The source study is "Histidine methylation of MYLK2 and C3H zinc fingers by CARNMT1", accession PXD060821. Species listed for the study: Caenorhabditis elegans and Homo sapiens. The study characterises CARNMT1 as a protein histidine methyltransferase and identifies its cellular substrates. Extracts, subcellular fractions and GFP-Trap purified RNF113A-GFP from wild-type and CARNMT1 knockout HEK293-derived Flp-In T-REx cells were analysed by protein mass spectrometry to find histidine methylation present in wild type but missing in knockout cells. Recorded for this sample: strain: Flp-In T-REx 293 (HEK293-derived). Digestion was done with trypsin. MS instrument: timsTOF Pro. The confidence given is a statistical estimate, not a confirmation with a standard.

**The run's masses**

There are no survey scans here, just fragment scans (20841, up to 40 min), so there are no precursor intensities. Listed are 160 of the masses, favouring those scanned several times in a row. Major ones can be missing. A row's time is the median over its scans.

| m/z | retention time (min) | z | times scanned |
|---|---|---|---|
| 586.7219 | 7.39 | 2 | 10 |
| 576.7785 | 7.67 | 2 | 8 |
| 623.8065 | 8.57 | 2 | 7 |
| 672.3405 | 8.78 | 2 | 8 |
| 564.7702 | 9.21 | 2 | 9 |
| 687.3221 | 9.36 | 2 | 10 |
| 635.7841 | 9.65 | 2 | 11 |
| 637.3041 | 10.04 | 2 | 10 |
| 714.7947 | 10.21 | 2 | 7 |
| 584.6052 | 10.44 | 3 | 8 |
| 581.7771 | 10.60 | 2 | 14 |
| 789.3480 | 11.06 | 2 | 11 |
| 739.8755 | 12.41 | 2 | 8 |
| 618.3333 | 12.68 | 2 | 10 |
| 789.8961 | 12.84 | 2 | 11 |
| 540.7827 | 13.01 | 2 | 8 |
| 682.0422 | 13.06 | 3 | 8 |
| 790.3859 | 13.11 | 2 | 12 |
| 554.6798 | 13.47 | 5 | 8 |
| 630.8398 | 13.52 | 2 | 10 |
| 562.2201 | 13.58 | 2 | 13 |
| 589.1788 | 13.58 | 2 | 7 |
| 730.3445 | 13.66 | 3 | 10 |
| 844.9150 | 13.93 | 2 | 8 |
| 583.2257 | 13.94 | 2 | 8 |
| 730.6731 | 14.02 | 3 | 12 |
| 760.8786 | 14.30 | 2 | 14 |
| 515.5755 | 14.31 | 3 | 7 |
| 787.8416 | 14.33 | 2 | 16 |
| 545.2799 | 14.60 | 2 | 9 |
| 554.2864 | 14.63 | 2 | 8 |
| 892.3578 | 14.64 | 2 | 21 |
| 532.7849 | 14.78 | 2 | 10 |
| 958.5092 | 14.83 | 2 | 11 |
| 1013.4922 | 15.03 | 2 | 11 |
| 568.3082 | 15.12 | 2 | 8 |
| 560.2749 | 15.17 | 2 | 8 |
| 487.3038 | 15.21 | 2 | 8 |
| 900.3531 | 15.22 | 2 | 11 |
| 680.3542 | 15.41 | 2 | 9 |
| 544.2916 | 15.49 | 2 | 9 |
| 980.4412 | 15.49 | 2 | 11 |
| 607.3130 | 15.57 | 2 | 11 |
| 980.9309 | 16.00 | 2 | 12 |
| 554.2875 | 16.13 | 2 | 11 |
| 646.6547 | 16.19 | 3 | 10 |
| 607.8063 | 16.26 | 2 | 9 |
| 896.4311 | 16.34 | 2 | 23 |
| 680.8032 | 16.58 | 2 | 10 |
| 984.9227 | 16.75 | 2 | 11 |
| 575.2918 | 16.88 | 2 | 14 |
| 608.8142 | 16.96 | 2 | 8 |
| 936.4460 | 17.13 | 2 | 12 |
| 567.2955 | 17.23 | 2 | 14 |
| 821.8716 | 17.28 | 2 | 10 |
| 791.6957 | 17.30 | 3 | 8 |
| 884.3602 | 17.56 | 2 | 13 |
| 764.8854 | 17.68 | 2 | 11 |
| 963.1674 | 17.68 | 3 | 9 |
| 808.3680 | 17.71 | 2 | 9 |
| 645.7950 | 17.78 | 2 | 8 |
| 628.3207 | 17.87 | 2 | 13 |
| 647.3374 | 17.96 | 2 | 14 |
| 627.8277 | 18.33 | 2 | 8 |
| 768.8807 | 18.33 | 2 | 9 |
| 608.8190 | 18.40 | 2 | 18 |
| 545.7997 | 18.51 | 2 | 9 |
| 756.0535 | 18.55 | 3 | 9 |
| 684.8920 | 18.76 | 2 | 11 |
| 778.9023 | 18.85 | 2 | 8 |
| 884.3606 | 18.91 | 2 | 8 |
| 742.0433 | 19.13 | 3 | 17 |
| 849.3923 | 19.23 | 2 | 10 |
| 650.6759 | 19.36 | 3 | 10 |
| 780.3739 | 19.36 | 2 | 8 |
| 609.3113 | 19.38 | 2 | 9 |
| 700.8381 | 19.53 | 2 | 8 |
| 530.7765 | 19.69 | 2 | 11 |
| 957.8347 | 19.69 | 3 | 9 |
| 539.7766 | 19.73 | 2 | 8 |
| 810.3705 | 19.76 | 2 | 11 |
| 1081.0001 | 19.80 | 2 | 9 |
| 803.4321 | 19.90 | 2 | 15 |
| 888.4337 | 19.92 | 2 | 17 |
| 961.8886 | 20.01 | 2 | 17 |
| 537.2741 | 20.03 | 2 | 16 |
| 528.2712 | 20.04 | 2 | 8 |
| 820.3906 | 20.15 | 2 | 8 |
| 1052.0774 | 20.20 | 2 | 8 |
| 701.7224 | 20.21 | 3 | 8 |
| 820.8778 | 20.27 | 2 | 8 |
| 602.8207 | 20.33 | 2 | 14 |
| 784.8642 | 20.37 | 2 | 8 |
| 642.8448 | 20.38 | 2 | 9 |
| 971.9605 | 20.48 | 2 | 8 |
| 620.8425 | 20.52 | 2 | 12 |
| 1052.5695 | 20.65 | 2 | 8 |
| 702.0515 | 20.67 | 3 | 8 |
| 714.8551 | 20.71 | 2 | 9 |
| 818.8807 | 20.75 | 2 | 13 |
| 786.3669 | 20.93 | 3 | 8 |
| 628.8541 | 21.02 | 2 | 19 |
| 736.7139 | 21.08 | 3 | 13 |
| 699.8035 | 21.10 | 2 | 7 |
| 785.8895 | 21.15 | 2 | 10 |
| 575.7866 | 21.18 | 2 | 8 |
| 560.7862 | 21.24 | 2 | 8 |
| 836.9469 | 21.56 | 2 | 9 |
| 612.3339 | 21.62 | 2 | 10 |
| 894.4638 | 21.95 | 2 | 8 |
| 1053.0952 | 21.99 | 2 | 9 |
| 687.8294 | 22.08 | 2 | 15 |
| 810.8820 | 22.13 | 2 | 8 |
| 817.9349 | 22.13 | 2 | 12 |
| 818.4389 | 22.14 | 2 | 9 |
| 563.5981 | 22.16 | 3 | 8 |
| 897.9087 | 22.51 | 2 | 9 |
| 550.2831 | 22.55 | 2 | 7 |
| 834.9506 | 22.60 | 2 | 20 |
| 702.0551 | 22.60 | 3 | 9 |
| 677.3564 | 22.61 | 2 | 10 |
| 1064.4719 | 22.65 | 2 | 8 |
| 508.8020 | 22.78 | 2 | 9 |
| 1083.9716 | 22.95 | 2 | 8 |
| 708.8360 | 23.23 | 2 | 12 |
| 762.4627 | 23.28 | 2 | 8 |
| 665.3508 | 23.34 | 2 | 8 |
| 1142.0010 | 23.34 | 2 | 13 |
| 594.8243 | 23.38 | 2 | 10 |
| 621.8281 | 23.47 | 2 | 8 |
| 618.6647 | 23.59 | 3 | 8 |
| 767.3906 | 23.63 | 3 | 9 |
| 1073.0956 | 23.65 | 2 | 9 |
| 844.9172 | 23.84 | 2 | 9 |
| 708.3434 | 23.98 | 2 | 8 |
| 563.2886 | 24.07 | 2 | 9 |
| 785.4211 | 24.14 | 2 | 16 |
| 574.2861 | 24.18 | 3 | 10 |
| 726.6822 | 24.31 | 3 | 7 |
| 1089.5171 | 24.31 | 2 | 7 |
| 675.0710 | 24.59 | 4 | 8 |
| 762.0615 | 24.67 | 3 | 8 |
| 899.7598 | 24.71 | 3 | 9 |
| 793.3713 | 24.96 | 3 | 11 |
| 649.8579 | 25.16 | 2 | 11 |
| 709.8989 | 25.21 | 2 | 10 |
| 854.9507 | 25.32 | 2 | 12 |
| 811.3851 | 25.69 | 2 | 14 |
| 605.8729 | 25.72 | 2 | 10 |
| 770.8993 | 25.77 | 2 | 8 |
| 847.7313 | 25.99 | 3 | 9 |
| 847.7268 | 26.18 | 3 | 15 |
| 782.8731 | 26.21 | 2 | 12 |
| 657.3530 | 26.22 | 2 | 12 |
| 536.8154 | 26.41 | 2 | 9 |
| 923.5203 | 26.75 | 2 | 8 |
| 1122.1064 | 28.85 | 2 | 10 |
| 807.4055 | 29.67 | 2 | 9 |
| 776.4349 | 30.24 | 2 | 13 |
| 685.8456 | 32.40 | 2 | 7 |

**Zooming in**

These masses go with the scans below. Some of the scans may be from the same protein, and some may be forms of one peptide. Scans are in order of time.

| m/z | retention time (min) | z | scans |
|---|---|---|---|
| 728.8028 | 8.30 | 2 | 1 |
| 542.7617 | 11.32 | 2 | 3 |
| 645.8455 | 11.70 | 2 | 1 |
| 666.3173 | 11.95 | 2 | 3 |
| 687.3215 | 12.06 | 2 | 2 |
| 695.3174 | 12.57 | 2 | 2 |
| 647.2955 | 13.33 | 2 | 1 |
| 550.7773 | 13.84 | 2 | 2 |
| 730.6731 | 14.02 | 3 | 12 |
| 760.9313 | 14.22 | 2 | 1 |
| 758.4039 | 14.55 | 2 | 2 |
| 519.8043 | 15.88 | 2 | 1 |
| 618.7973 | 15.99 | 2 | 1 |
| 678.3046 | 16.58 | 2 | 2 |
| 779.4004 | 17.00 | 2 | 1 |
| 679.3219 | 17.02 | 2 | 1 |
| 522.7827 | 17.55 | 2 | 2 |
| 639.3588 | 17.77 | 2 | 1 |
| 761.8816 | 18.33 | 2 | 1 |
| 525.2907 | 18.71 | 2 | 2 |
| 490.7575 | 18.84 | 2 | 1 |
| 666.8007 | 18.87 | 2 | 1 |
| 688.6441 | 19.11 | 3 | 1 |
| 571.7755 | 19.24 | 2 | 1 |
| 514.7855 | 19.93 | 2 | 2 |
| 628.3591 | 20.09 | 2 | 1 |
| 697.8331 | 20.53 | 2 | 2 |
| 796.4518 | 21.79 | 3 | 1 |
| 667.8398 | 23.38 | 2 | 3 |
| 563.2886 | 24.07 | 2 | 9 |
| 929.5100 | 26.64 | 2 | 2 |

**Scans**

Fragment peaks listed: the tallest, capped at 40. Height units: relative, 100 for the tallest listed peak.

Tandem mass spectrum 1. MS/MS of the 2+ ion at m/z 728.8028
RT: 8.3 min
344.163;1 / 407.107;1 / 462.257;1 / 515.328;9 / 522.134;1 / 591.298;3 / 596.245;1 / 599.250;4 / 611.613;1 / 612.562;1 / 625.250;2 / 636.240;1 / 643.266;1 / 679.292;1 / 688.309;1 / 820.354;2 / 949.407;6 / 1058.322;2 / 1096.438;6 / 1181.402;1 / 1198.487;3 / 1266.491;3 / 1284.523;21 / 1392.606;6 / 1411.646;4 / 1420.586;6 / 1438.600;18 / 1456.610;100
ID: TASTM(+15.99)ENDEESVK
How sure: firm, 99%
Source protein: Solute carrier family 25 member 36 (SLC25A36, Q96CQ1, Homo sapiens)
Identified fragments:
462.257  y4
591.298  y5
599.250  y10^2+
688.309  y6-H2O
949.407  y8
1096.438  y9
1284.523  y11
1456.610  parent

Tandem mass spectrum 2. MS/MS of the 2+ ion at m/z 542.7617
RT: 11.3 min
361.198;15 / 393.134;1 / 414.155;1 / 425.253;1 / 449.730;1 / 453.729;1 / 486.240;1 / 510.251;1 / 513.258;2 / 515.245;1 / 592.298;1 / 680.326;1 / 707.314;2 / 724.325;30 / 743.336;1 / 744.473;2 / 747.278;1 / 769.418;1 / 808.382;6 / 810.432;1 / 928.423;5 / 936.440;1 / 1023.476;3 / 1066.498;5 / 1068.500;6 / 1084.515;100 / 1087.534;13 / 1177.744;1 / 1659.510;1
ID: RPPEEDWR
How sure: good, 85%
Source protein: RNA-binding protein 12B (RBM12B, Q8IXT5, Homo sapiens)
Identified fragments:
361.198  y2
724.325  b6
928.423  y7
1084.515  parent

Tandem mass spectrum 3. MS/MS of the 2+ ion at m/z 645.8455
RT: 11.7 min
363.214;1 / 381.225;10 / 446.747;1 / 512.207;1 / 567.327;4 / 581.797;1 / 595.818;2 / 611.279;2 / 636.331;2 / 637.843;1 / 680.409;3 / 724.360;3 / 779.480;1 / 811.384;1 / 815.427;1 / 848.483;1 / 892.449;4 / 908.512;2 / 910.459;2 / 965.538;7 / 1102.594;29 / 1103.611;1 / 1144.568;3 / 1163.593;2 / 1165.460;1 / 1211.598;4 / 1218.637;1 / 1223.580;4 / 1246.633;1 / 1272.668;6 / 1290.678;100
ID: TSHGEVISVPHK
How sure: firm, 99%
Source protein: Metaxin-1 (MTX1, Q13505, Homo sapiens)
Identified fragments:
363.214  y3-H2O
381.225  y3
512.207  b5
567.327  y5
611.279  b6
680.409  y6
724.360  b7
779.480  y7
811.384  b8
892.449  b9-H2O
908.512  y8
910.459  b9
965.538  y9
1102.594  y10
1144.568  b11
1290.678  parent

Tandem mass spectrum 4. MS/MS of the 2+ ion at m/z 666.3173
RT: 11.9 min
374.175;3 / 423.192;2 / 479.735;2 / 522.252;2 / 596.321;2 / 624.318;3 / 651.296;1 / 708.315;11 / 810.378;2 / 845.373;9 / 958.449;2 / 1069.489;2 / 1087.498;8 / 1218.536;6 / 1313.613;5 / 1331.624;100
ID: LMELHGEGSSSGK
How sure: firm, 99%
Source protein: Small ribosomal subunit protein eS1 (RPS3A, P61247, Homo sapiens)
Identified fragments:
374.175  b3
423.192  y9^2+
479.735  y10^2+
522.252  y6
596.321  a5
624.318  b5
651.296  y7
708.315  y8
810.378  b7
845.373  y9
958.449  y10
1069.489  y11-H2O
1087.498  y11
1218.536  y12
1331.624  parent

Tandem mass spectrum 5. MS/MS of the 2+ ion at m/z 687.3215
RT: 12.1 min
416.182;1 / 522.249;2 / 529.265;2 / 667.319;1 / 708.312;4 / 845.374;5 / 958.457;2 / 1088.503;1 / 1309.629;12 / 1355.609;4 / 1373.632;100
ID: (+26.02)-LM(+15.99)ELHGEGSSSGK
How sure: tentative, 40%
Source protein: Small ribosomal subunit protein eS1 (RPS3A, P61247, Homo sapiens), if the peptide is right
Identified fragments:
416.182  b3
522.249  y6
529.265  b4
708.312  y8
845.374  y9
958.457  y10
1373.632  parent

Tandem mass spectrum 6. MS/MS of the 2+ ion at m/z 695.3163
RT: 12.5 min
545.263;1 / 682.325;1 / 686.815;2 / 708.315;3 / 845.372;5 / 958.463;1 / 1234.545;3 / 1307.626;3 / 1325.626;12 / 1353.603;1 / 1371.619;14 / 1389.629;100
ID: (+42.01)-LM(+15.99)ELHGEGSSSGK
How sure: tentative, 40%
Source protein: Small ribosomal subunit protein eS1 (RPS3A, P61247, Homo sapiens), if the peptide is right
Identified fragments:
545.263  b4
682.325  b5
686.815  parent-NH3^2+
708.315  y8
845.372  y9
958.463  y10
1234.545  y12
1389.629  parent

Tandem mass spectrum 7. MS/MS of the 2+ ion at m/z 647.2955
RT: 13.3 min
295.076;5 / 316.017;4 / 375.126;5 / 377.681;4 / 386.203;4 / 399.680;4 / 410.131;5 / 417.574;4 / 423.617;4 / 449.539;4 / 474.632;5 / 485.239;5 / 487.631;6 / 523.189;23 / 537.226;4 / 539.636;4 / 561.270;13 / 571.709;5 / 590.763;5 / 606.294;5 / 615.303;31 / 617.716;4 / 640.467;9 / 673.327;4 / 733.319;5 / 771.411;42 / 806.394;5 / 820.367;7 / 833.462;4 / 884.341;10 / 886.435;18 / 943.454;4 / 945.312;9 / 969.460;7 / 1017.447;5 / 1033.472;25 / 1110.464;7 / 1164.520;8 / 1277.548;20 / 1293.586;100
ID: LM(+15.99)M(+15.99)DPLSGQNR
How sure: firm, 99%
Source protein: Heterogeneous nuclear ribonucleoprotein R (HNRNPR, O43390, Homo sapiens)
Identified fragments:
386.203  y7^2+
523.189  b4
561.270  y5
590.763  y10^2+
615.303  parent-CH4SO^2+
733.319  b6
771.411  y7
820.367  b7
886.435  y8
1033.472  y9
1293.586  parent

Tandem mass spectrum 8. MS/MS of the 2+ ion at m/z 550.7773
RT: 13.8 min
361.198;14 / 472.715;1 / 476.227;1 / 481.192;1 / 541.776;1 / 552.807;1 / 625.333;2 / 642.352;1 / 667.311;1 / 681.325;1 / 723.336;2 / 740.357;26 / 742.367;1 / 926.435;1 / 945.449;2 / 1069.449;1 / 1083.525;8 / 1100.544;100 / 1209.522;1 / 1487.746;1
ID: RPLEEDWR
How sure: fair, 65%
Source protein: RNA-binding protein 12B (RBM12B, Q8IXT5, Homo sapiens), if the peptide is right
Identified fragments:
361.198  y2
476.227  y3
541.776  parent-H2O^2+
625.333  b5
723.336  b6-NH3
740.357  b6
926.435  b7
1100.544  parent

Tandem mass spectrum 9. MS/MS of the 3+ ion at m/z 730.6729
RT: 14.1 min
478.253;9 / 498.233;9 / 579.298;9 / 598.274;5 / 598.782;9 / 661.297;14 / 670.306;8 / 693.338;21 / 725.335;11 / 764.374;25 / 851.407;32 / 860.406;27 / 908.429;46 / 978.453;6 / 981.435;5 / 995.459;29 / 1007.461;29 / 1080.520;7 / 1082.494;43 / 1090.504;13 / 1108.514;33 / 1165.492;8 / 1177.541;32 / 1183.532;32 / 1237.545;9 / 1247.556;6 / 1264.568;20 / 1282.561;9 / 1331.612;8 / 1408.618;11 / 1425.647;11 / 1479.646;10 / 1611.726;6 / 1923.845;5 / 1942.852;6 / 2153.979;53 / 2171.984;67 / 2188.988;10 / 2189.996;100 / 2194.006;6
ID: TKSENGLEFTSSGSANTETTK picked at isotope +1
How sure: good, 90%
Source protein: Non-selective voltage-gated ion channel VDAC1 (VDAC1, P21796, Homo sapiens)
Identified fragments:
478.253  y4
498.233  y10^2+
579.298  y5
661.297  b13-NH3^2+
693.338  y6
764.374  y7
851.407  y8
908.429  y9
995.459  y10
1082.494  y11
1090.504  b10-NH3
1177.541  b11-NH3
1183.532  y12
1264.568  b12-NH3
1408.618  b14-NH3
1425.647  b14
1479.646  b15-NH3
1611.726  y16-H2O
1923.845  b19-H2O
1942.852  y19-NH3

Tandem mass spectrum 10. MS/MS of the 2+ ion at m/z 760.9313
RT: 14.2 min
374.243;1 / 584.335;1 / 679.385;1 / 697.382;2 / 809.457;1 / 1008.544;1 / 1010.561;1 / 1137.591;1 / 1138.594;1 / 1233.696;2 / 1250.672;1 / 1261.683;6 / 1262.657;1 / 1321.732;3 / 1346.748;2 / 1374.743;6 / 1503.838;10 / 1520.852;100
ID: KAALEAQNALHNIK
How sure: firm, 99%
Source protein: CUGBP Elav-like family member 2 (CELF2, O95319, Homo sapiens)
Identified fragments:
374.243  y3
584.335  b6
809.457  y7
1008.544  y9
1010.561  b10
1137.591  y10
1138.594  y10 isotope
1250.672  y11
1261.683  b12
1321.732  y12
1346.748  a13
1374.743  b13
1520.852  parent

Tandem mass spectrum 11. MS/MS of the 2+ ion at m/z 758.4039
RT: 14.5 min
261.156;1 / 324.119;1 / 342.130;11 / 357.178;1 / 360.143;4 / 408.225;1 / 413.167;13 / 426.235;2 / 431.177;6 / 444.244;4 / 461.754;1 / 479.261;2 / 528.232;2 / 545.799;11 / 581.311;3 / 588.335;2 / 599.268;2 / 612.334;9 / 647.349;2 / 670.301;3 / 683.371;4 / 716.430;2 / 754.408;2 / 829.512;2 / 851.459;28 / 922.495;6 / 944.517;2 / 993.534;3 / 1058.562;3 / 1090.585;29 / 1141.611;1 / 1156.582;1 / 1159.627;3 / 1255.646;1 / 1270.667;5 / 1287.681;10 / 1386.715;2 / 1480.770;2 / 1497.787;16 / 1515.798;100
ID: EVQTNDLKEVVNK
How sure: good, 90%
Source protein: Small ribosomal subunit protein eS1 (RPS3A, P61247, Homo sapiens)
Identified fragments:
261.156  y2
357.178  b3
588.335  y5
716.430  y6
829.512  y7
1141.611  y10-H2O
1156.582  b10
1159.627  y10
1255.646  b11
1270.667  y11-NH3
1287.681  y11
1515.798  parent

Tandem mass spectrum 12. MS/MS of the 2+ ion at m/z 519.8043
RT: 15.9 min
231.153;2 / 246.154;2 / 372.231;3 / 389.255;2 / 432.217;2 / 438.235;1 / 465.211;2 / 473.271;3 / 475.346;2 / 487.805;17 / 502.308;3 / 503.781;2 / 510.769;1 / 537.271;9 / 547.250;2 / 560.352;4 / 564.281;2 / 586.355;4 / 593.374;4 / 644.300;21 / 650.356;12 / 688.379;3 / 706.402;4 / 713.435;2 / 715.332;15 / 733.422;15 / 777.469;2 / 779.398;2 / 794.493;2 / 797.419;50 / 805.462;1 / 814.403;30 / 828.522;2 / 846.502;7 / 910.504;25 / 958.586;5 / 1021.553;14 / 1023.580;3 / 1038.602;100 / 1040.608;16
ID: KLFIGM(+15.99)VSK
How sure: firm, 99%
Source protein: CUGBP Elav-like family member 2 (CELF2, O95319, Homo sapiens)
Identified fragments:
372.231  b3-NH3
389.255  b3
438.235  b8-NH3^2+
473.271  y5-CH4SO
487.805  parent-CH4SO^2+
537.271  y5
586.355  y6-CH4SO
650.356  y6
688.379  b6-H2O
706.402  b6
733.422  y7-CH4SO
777.469  a7
779.398  y7-H2O
797.419  y7
805.462  b7
910.504  y8
1038.602  parent
Probably mixed in: LIVAPDADAR (2+), giving y2 246.154, y4 432.217, y5 547.250, y6 644.300, y8 814.403

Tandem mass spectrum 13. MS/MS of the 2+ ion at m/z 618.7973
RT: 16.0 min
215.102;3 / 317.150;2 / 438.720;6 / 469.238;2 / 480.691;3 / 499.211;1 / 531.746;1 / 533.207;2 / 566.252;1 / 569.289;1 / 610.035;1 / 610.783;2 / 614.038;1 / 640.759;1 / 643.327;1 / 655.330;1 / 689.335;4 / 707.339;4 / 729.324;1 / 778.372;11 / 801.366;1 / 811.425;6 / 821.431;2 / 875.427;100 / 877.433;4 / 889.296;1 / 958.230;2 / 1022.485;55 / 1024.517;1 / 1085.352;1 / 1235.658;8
ID: DVFPAQM(+15.99)EGVK
How sure: good, 90%
Source protein: Mitochondrial import receptor subunit TOM40B (TOMM40L, Q969M1, Homo sapiens)
Identified fragments:
215.102  b2
689.335  y6-H2O
707.339  y6
778.372  y7
811.425  y8-CH4SO
875.427  y8
1022.485  y9

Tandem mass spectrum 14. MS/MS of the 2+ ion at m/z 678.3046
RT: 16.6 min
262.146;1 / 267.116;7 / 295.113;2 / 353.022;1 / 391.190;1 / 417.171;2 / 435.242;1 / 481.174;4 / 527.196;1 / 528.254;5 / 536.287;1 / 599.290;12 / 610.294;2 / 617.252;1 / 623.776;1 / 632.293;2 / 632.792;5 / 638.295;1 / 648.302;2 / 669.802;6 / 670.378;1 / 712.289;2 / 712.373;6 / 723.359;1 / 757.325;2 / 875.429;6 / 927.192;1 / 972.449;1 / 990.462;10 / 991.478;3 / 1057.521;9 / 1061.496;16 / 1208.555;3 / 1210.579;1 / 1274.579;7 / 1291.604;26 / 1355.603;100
ID: M(+15.99)FADYLAHESR
How sure: firm, 99%
Source protein: Coatomer subunit epsilon (COPE, O14579, Homo sapiens)
Identified fragments:
262.146  y2
267.116  a2
295.113  b2
391.190  y3
481.174  b4
528.254  y4
599.290  y5
669.802  parent-NH3^2+
712.373  y6
757.325  b6
875.429  y7
972.449  y8-H2O
990.462  y8
1061.496  y9
1208.555  y10
1355.603  parent

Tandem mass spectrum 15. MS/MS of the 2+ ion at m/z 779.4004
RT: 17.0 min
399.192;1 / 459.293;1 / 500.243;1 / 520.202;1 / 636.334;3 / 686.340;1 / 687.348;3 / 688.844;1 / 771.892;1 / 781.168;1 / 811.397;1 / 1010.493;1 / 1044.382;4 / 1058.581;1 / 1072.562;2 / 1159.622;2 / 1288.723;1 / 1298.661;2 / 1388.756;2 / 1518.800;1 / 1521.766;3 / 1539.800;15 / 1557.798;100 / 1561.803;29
ID: (+42.01)-EVQTNDLKEVVNK
How sure: speculative, 35%
Source protein: Small ribosomal subunit protein eS1 (RPS3A, P61247, Homo sapiens), if the peptide is right
Identified fragments:
399.192  b3
459.293  y4
500.243  b4
1058.581  y9
1159.622  y10

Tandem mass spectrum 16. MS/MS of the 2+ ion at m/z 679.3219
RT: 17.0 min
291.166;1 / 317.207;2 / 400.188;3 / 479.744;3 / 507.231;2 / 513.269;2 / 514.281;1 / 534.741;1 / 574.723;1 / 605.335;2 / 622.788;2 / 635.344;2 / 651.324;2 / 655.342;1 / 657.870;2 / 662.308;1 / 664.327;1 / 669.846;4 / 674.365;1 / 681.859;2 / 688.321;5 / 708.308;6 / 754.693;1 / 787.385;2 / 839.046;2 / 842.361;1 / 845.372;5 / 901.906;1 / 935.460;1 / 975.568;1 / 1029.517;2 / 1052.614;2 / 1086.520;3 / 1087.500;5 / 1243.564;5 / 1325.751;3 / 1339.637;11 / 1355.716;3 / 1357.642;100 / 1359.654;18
ID: (+26.02)-LMELHGEGSSSGK
How sure: speculative, 35%
Source protein: Small ribosomal subunit protein eS1 (RPS3A, P61247, Homo sapiens), if the peptide is right
Identified fragments:
291.166  y3
400.188  b3
513.269  b4
708.308  y8
845.372  y9
1087.500  y11
1357.642  parent

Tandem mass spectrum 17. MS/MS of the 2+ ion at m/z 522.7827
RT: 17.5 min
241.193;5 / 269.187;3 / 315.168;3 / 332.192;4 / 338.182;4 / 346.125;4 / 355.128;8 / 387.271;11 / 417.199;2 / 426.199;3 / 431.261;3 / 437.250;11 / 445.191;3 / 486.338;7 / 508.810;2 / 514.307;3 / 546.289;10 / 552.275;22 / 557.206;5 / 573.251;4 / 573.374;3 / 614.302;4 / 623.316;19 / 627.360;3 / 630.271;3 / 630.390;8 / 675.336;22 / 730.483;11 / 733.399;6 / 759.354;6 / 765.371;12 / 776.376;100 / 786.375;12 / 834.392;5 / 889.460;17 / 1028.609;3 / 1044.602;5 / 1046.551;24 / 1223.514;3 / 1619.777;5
ID: (+42.01)-LITEDVQGK
How sure: good, 85%
Source protein: Small ribosomal subunit protein eS1 (RPS3A, P61247, Homo sapiens)
Identified fragments:
241.193  a2
269.187  b2
315.168  y3-NH3
332.192  y3
346.125  int(TED)
431.261  y4
445.191  int(TEDV)
546.289  y5
614.302  b5
675.336  y6
759.354  y7-NH3
776.376  y7
889.460  y8

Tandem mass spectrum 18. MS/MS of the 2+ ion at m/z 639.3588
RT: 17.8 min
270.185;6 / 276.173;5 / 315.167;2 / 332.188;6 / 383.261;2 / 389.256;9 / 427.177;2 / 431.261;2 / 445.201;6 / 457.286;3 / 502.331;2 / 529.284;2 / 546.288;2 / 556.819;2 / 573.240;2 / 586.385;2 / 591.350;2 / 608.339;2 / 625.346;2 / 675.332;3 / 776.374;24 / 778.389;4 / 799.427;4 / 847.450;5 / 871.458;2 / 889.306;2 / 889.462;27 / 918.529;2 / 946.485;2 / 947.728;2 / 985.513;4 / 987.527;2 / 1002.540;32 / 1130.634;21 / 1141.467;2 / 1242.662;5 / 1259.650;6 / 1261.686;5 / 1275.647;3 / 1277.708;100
Compared with scan 17, this peptide measures about 233.15 Da heavier. Shared peaks include that scan's y3, y4, y5, y6, y7 and y8. Shifted by that mass: that scan's b2 to 502.331 (b4 here), b5 to 847.450 (b7 here).
ID: FKLITEDVQGK
How sure: firm, 99%
Source protein: Small ribosomal subunit protein eS1 (RPS3A, P61247, Homo sapiens)
Identified fragments:
276.173  b2
315.167  y3-NH3
332.188  y3
389.256  b3
431.261  y4
502.331  b4
529.284  b9-NH3^2+
546.288  y5
556.819  y10-H2O^2+
675.332  y6
776.374  y7
847.450  b7
871.458  y8-H2O
889.462  y8
985.513  y9-NH3
1002.540  y9
1130.634  y10
1277.708  parent

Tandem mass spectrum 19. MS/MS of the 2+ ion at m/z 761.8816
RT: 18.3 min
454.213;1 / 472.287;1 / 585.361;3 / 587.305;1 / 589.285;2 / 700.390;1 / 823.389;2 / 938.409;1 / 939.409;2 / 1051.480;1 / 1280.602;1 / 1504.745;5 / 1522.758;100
ID: KTEIIDFSTDEPK
How sure: good, 90%
Source protein: Protein FAM204A (FAM204A, Q9H8W3, Homo sapiens)
Identified fragments:
585.361  b5
589.285  y5
700.390  b6
823.389  y7
938.409  y8
1051.480  y9
1522.758  parent

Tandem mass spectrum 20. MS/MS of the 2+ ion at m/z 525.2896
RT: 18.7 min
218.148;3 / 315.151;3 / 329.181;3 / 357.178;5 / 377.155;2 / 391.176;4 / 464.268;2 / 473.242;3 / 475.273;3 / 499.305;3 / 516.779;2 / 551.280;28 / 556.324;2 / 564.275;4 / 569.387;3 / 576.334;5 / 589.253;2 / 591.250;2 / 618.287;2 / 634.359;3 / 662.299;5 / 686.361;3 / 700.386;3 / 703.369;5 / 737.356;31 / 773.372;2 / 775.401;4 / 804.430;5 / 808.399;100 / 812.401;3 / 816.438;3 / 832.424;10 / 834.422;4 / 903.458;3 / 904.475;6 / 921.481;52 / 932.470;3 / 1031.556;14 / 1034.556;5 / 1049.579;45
ID: KLAWGFEAK
How sure: firm, 99%
Source protein: Protein FAM204A (FAM204A, Q9H8W3, Homo sapiens)
Identified fragments:
218.148  y2
329.181  y3-H2O
391.176  int(WGF)
499.305  b4
516.779  parent-NH3^2+
551.280  y5
556.324  b5
686.361  b6-NH3
737.356  y6
808.399  y7
832.424  b7
903.458  b8
921.481  y8
1049.579  parent

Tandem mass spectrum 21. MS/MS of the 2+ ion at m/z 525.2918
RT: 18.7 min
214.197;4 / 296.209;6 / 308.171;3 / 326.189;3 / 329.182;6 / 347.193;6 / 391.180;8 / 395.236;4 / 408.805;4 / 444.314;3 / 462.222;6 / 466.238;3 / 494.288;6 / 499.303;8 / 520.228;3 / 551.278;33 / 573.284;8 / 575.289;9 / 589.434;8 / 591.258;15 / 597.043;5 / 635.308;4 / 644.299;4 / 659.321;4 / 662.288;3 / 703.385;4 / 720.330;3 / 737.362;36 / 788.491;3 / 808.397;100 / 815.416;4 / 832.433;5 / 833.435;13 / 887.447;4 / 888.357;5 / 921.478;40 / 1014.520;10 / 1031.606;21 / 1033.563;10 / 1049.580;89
Same precursor as scan 20 and at about the same time. Recurring here: scan 20's b4, b7, y5, y6, y7 and y8.
ID: KLAWGFEAK
How sure: firm, 99%
Source protein: Protein FAM204A (FAM204A, Q9H8W3, Homo sapiens)
Identified fragments:
329.182  y3-H2O
347.193  y3
499.303  b4
551.278  y5
703.385  b6
720.330  y6-NH3
737.362  y6
808.397  y7
815.416  b7-NH3
832.433  b7
921.478  y8
1049.580  parent

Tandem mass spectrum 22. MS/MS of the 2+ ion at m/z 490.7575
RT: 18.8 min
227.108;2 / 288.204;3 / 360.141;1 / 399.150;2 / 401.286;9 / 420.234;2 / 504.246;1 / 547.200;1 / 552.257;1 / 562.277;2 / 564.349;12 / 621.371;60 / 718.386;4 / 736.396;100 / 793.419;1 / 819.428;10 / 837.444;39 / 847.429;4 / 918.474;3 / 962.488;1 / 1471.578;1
ID: (+42.01)-TTDGYLLR
How sure: fair, 70%
Source protein: Small ribosomal subunit protein eS1 (RPS3A, P61247, Homo sapiens), if the peptide is right
Identified fragments:
288.204  y2
360.141  b3
399.150  b4-H2O
401.286  y3
564.349  y4
621.371  y5
718.386  y6-H2O
736.396  y6
819.428  y7-H2O
837.444  y7

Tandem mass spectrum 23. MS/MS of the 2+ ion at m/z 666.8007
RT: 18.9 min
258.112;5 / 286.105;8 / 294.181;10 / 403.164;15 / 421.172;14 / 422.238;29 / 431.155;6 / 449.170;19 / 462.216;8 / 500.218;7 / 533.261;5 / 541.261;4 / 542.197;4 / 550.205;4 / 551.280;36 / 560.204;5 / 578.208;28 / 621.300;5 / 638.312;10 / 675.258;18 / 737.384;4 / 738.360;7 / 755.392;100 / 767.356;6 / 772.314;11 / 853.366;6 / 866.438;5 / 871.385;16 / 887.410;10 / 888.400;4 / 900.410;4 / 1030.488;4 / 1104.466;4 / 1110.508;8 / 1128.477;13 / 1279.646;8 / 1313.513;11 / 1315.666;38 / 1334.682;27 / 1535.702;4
ID: (+42.01)-ADGYEPPVQESV
How sure: fair, 70%
Source protein: Small ribosomal subunit protein eS1 (RPS3A, P61247, Homo sapiens), if the peptide is right
Identified fragments:
258.112  a3
286.105  b3
294.181  int(PPV)
421.172  a4
422.238  int(PPVQ)
431.155  b4-H2O
449.170  b4
462.216  y4
541.261  int(PVQES)
551.280  int(PPVQE)
560.204  b5-H2O
578.208  b5
638.312  int(PPVQES)
675.258  b6
737.384  y7-H2O
738.360  y7-NH3
755.392  y7
772.314  b7
853.366  b8-H2O
866.438  y8-H2O
871.385  b8
1030.488  y9-NH3
1128.477  b10

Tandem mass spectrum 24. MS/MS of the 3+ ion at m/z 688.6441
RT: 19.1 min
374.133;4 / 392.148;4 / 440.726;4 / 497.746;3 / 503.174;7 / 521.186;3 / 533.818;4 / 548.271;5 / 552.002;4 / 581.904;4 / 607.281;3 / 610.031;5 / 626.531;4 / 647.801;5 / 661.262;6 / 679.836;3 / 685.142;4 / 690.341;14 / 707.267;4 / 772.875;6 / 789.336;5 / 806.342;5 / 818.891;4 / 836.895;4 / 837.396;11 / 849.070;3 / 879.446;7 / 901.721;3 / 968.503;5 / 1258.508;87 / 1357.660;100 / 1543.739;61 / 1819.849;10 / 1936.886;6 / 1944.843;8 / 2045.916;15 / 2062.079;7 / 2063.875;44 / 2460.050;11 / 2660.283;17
ID: EDFEWVYTDQPHADRR
How sure: firm, 99%
Source protein: Sphingolipid delta(4)-desaturase DES1 (DEGS1, O15121, Homo sapiens)
Identified fragments:
374.133  b3-H2O
392.148  b3
497.746  y8^2+
503.174  b4-H2O
521.186  b4
548.271  y9^2+
707.267  b5
806.342  b6
836.895  y13^2+
879.446  y7
1357.660  y11
1543.739  y12
1819.849  y14

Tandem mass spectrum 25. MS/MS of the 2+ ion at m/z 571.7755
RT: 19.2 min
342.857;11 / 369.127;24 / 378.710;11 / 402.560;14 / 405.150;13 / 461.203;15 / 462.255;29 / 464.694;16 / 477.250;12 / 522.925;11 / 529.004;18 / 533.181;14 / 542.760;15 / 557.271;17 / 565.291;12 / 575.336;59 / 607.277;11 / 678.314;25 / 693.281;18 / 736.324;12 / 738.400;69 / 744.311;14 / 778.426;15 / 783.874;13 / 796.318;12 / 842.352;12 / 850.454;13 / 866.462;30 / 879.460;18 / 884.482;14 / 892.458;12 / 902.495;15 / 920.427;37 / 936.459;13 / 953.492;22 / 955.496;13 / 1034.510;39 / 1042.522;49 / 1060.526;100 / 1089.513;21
ID: (+42.01)-M(+15.99)SQYLDSLK
How sure: good, 90%
Source protein: NADH-cytochrome b5 reductase 1 (CYB5R1, Q9UHQ9, Homo sapiens)
Identified fragments:
462.255  y4
477.250  y8^2+
575.336  y5
738.400  y6
796.318  b6
866.462  y7
936.459  y8-NH3
953.492  y8

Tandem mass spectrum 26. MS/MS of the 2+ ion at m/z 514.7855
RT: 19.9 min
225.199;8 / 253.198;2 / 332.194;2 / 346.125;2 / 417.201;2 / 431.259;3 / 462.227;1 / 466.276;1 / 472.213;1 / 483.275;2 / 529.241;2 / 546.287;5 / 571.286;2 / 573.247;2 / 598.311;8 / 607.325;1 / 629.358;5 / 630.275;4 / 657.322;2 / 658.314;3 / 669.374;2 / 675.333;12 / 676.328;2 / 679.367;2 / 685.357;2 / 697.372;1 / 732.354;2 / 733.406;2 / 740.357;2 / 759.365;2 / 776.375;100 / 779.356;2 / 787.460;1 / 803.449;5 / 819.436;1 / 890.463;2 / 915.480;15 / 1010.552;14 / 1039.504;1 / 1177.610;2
Compared with scan 17, the neutral mass is about 15.99 Da lighter. Recurring here: that scan's y3, y4, y5, y6 and y7. Moved by the same mass: scan 17's b5 to 598.311.
ID: (+26.02)-LITEDVQGK
How sure: tentative, 50%
Source protein: Small ribosomal subunit protein eS1 (RPS3A, P61247, Homo sapiens), if the peptide is right
Identified fragments:
225.199  a2
332.194  y3
346.125  int(TED)
431.259  y4
483.275  b4
546.287  y5
598.311  b5
657.322  y6-H2O
658.314  y6-NH3
675.333  y6
679.367  b6-H2O
697.372  b6
759.365  y7-NH3
776.375  y7

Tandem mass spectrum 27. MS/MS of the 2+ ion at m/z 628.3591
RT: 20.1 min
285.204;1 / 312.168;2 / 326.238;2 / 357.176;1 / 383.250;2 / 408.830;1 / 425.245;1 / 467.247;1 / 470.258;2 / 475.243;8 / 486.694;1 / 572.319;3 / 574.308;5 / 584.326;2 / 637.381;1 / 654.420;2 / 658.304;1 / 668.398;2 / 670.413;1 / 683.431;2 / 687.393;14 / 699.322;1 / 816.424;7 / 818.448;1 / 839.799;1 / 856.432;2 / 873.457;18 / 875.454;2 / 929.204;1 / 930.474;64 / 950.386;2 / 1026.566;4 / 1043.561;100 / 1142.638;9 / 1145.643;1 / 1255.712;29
ID: LVLGGELVYHR
How sure: firm, 99%
Source protein: Mitochondrial import receptor subunit TOM40B (TOMM40L, Q969M1, Homo sapiens)
Identified fragments:
326.238  b3
357.176  int(LGGE)
475.243  y3
574.308  y4
687.393  y5
816.424  y6
856.432  y7-NH3
873.457  y7
930.474  y8
1043.561  y9
1142.638  y10
1255.712  parent

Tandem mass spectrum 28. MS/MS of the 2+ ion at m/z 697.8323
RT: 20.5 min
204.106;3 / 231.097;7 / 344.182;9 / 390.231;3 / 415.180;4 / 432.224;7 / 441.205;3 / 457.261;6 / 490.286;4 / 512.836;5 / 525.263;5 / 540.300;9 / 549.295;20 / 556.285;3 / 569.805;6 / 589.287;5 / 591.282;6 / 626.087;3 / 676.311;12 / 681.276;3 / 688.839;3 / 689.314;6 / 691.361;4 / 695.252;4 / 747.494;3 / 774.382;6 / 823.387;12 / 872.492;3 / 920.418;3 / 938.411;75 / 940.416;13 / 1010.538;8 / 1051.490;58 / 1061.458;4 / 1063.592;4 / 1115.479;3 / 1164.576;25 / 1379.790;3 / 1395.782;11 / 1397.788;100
Against scan 19, this peptide measures about 128.10 Da lighter. The peaks in common include scan 19's y5, y7, y8 and y9. Moved by the same mass: that scan's b5 to 457.261 (b4 here).
ID: TEIIDFSTDEPK
How sure: firm, 99%
Source protein: Protein FAM204A (FAM204A, Q9H8W3, Homo sapiens)
Identified fragments:
231.097  b2
344.182  b3
457.261  b4
589.287  y5
676.311  y6
688.839  parent-H2O^2+
689.314  parent-NH3^2+
823.387  y7
938.411  y8
1051.490  y9
1164.576  y10

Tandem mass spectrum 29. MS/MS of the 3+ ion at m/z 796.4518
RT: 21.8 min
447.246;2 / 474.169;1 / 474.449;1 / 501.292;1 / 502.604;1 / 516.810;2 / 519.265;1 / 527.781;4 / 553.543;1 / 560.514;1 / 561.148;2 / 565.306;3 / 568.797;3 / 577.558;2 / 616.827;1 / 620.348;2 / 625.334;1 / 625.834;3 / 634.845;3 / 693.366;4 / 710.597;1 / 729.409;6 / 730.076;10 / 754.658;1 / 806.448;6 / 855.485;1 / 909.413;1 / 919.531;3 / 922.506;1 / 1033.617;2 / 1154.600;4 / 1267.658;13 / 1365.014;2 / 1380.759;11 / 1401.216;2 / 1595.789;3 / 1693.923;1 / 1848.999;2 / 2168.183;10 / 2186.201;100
ID: unassigned

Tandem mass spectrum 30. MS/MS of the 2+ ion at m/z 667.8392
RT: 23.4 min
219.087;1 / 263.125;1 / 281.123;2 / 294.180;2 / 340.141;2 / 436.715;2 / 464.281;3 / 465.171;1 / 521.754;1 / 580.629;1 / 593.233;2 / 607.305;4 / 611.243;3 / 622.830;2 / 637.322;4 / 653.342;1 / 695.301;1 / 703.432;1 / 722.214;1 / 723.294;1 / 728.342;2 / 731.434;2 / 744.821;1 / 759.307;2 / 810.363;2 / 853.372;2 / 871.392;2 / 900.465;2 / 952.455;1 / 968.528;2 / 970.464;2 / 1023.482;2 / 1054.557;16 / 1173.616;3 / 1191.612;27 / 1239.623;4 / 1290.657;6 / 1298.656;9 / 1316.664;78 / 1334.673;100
ID: LPGGNEVGM(+15.99)VAFK
How sure: good, 90%
Source protein: Acetyl-CoA carboxylase 2 (ACACB, O00763, Homo sapiens)
Identified fragments:
294.180  y2
464.281  y4
853.372  b9-H2O
871.392  b9
952.455  b10-H2O
970.464  b10
1023.482  b11-H2O
1334.673  parent

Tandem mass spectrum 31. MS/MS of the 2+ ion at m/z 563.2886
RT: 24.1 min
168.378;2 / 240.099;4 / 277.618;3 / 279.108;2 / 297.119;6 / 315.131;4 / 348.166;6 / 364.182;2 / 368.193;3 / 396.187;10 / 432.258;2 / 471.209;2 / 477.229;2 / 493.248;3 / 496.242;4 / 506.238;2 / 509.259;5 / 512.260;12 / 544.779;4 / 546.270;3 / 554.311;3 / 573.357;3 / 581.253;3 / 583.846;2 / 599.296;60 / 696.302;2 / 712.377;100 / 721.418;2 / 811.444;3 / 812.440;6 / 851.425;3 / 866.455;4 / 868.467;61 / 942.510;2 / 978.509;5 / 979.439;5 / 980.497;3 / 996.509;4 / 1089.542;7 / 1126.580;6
ID: EQGVLSFW(+3.99)R
How sure: good, 90%
Source protein: ADP/ATP translocase 3 (SLC25A6, P12236, Homo sapiens) (or a close relative)
Identified fragments:
240.099  b2-H2O
297.119  b3-H2O
315.131  b3
348.166  y2-NH3
396.187  b4-H2O
512.260  y3
599.296  y4
712.377  y5
811.444  y6
868.467  y7
978.509  y8-H2O

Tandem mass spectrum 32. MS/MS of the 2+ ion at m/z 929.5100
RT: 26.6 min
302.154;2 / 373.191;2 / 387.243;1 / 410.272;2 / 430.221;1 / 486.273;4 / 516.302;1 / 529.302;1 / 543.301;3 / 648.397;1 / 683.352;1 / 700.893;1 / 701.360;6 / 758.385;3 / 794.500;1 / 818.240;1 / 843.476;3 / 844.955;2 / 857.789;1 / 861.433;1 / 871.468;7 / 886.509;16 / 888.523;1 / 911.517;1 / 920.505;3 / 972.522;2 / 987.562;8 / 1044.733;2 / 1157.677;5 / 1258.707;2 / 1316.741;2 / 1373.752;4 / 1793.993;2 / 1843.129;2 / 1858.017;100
ID: LGMIAGGTGITPM(+15.99)LQLIR
How sure: good, 90%
Source protein: NADH-cytochrome b5 reductase 1 (CYB5R1, Q9UHQ9, Homo sapiens) (or a close relative)
Identified fragments:
302.154  b3
373.191  int(GMIA)
486.273  b5
543.301  b6
683.352  b8-H2O
701.360  b8
758.385  b9
843.476  a10
871.468  b10
886.509  y7
920.505  parent-H2O^2+
972.522  b11
987.562  y8
1157.677  y10
1258.707  y11
1858.017  parent

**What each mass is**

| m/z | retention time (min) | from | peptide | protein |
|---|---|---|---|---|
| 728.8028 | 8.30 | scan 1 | TASTM(+15.99)ENDEESVK | SLC25A36 |
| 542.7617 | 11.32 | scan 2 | RPPEEDWR | RBM12B |
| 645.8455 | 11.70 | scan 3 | TSHGEVISVPHK | MTX1 |
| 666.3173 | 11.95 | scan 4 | LMELHGEGSSSGK | RPS3A |
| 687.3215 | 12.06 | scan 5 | (+26.02)-LM(+15.99)ELHGEGSSSGK (only a guess) | RPS3A, if the peptide is right |
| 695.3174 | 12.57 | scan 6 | (+42.01)-LM(+15.99)ELHGEGSSSGK (only a guess) | RPS3A, if the peptide is right |
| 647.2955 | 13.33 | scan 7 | LM(+15.99)M(+15.99)DPLSGQNR | HNRNPR |
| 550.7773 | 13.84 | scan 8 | RPLEEDWR (uncertain) | RBM12B, if the peptide is right |
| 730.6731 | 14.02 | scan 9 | TKSENGLEFTSSGSANTETTK picked at isotope +1 | VDAC1 |
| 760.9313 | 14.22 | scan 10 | KAALEAQNALHNIK | CELF2 |
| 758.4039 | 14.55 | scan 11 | EVQTNDLKEVVNK | RPS3A |
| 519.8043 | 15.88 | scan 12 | KLFIGM(+15.99)VSK | CELF2 |
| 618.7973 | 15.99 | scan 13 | DVFPAQM(+15.99)EGVK | TOMM40L |
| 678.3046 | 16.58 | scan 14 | M(+15.99)FADYLAHESR | COPE |
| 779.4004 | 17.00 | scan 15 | (+42.01)-EVQTNDLKEVVNK (only a guess) | RPS3A, if the peptide is right |
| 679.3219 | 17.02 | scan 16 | (+26.02)-LMELHGEGSSSGK (only a guess) | RPS3A, if the peptide is right |
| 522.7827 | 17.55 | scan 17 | (+42.01)-LITEDVQGK | RPS3A |
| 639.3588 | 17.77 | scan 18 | FKLITEDVQGK | RPS3A |
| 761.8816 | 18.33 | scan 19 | KTEIIDFSTDEPK | FAM204A |
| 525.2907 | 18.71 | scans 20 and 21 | KLAWGFEAK | FAM204A |
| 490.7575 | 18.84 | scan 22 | (+42.01)-TTDGYLLR (uncertain) | RPS3A, if the peptide is right |
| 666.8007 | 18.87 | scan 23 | (+42.01)-ADGYEPPVQESV (uncertain) | RPS3A, if the peptide is right |
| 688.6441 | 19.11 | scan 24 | EDFEWVYTDQPHADRR | DEGS1 |
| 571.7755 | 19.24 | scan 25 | (+42.01)-M(+15.99)SQYLDSLK | CYB5R1 |
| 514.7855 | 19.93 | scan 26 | (+26.02)-LITEDVQGK (uncertain) | RPS3A, if the peptide is right |
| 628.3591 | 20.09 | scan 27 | LVLGGELVYHR | TOMM40L |
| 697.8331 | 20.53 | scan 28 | TEIIDFSTDEPK | FAM204A |
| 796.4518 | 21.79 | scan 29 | unassigned | - |
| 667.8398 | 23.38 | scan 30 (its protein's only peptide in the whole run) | LPGGNEVGM(+15.99)VAFK | ACACB (rests on one peptide) |
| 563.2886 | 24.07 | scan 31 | EQGVLSFW(+3.99)R | SLC25A6 (or a close relative) |
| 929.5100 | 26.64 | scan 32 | LGMIAGGTGITPM(+15.99)LQLIR | CYB5R1 (or a close relative) |

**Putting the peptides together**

- Scans 4, 11, 17 and 18: 4 peptides of Small ribosomal subunit protein eS1 (RPS3A, P61247, Homo sapiens). These scans cover residues 84-94, 175-187 and 228-240 of its 264 residues. Scans 5, 6, 15, 16, 22, 23 and 26 may belong here too.
- Scans 10 and 12: 2 peptides of CUGBP Elav-like family member 2 (CELF2, O95319, Homo sapiens). These scans cover residues 94-107 and 133-141 of its 508 residues.
- Scans 13 and 27: 2 peptides of Mitochondrial import receptor subunit TOM40B (TOMM40L, Q969M1, Homo sapiens). These scans cover residues 39-49 and 176-186 of its 308 residues.
- Scans 19, 20, 21 and 28: 3 peptides of Protein FAM204A (FAM204A, Q9H8W3, Homo sapiens). These scans cover residues 43-55 and 213-221 of its 233 residues.
- Scans 25 and 32: 2 peptides of NADH-cytochrome b5 reductase 1 (CYB5R1, Q9UHQ9, Homo sapiens). These scans cover residues 131-139 and 179-196 of its 305 residues. 1 of the peptides could also come from a close relative.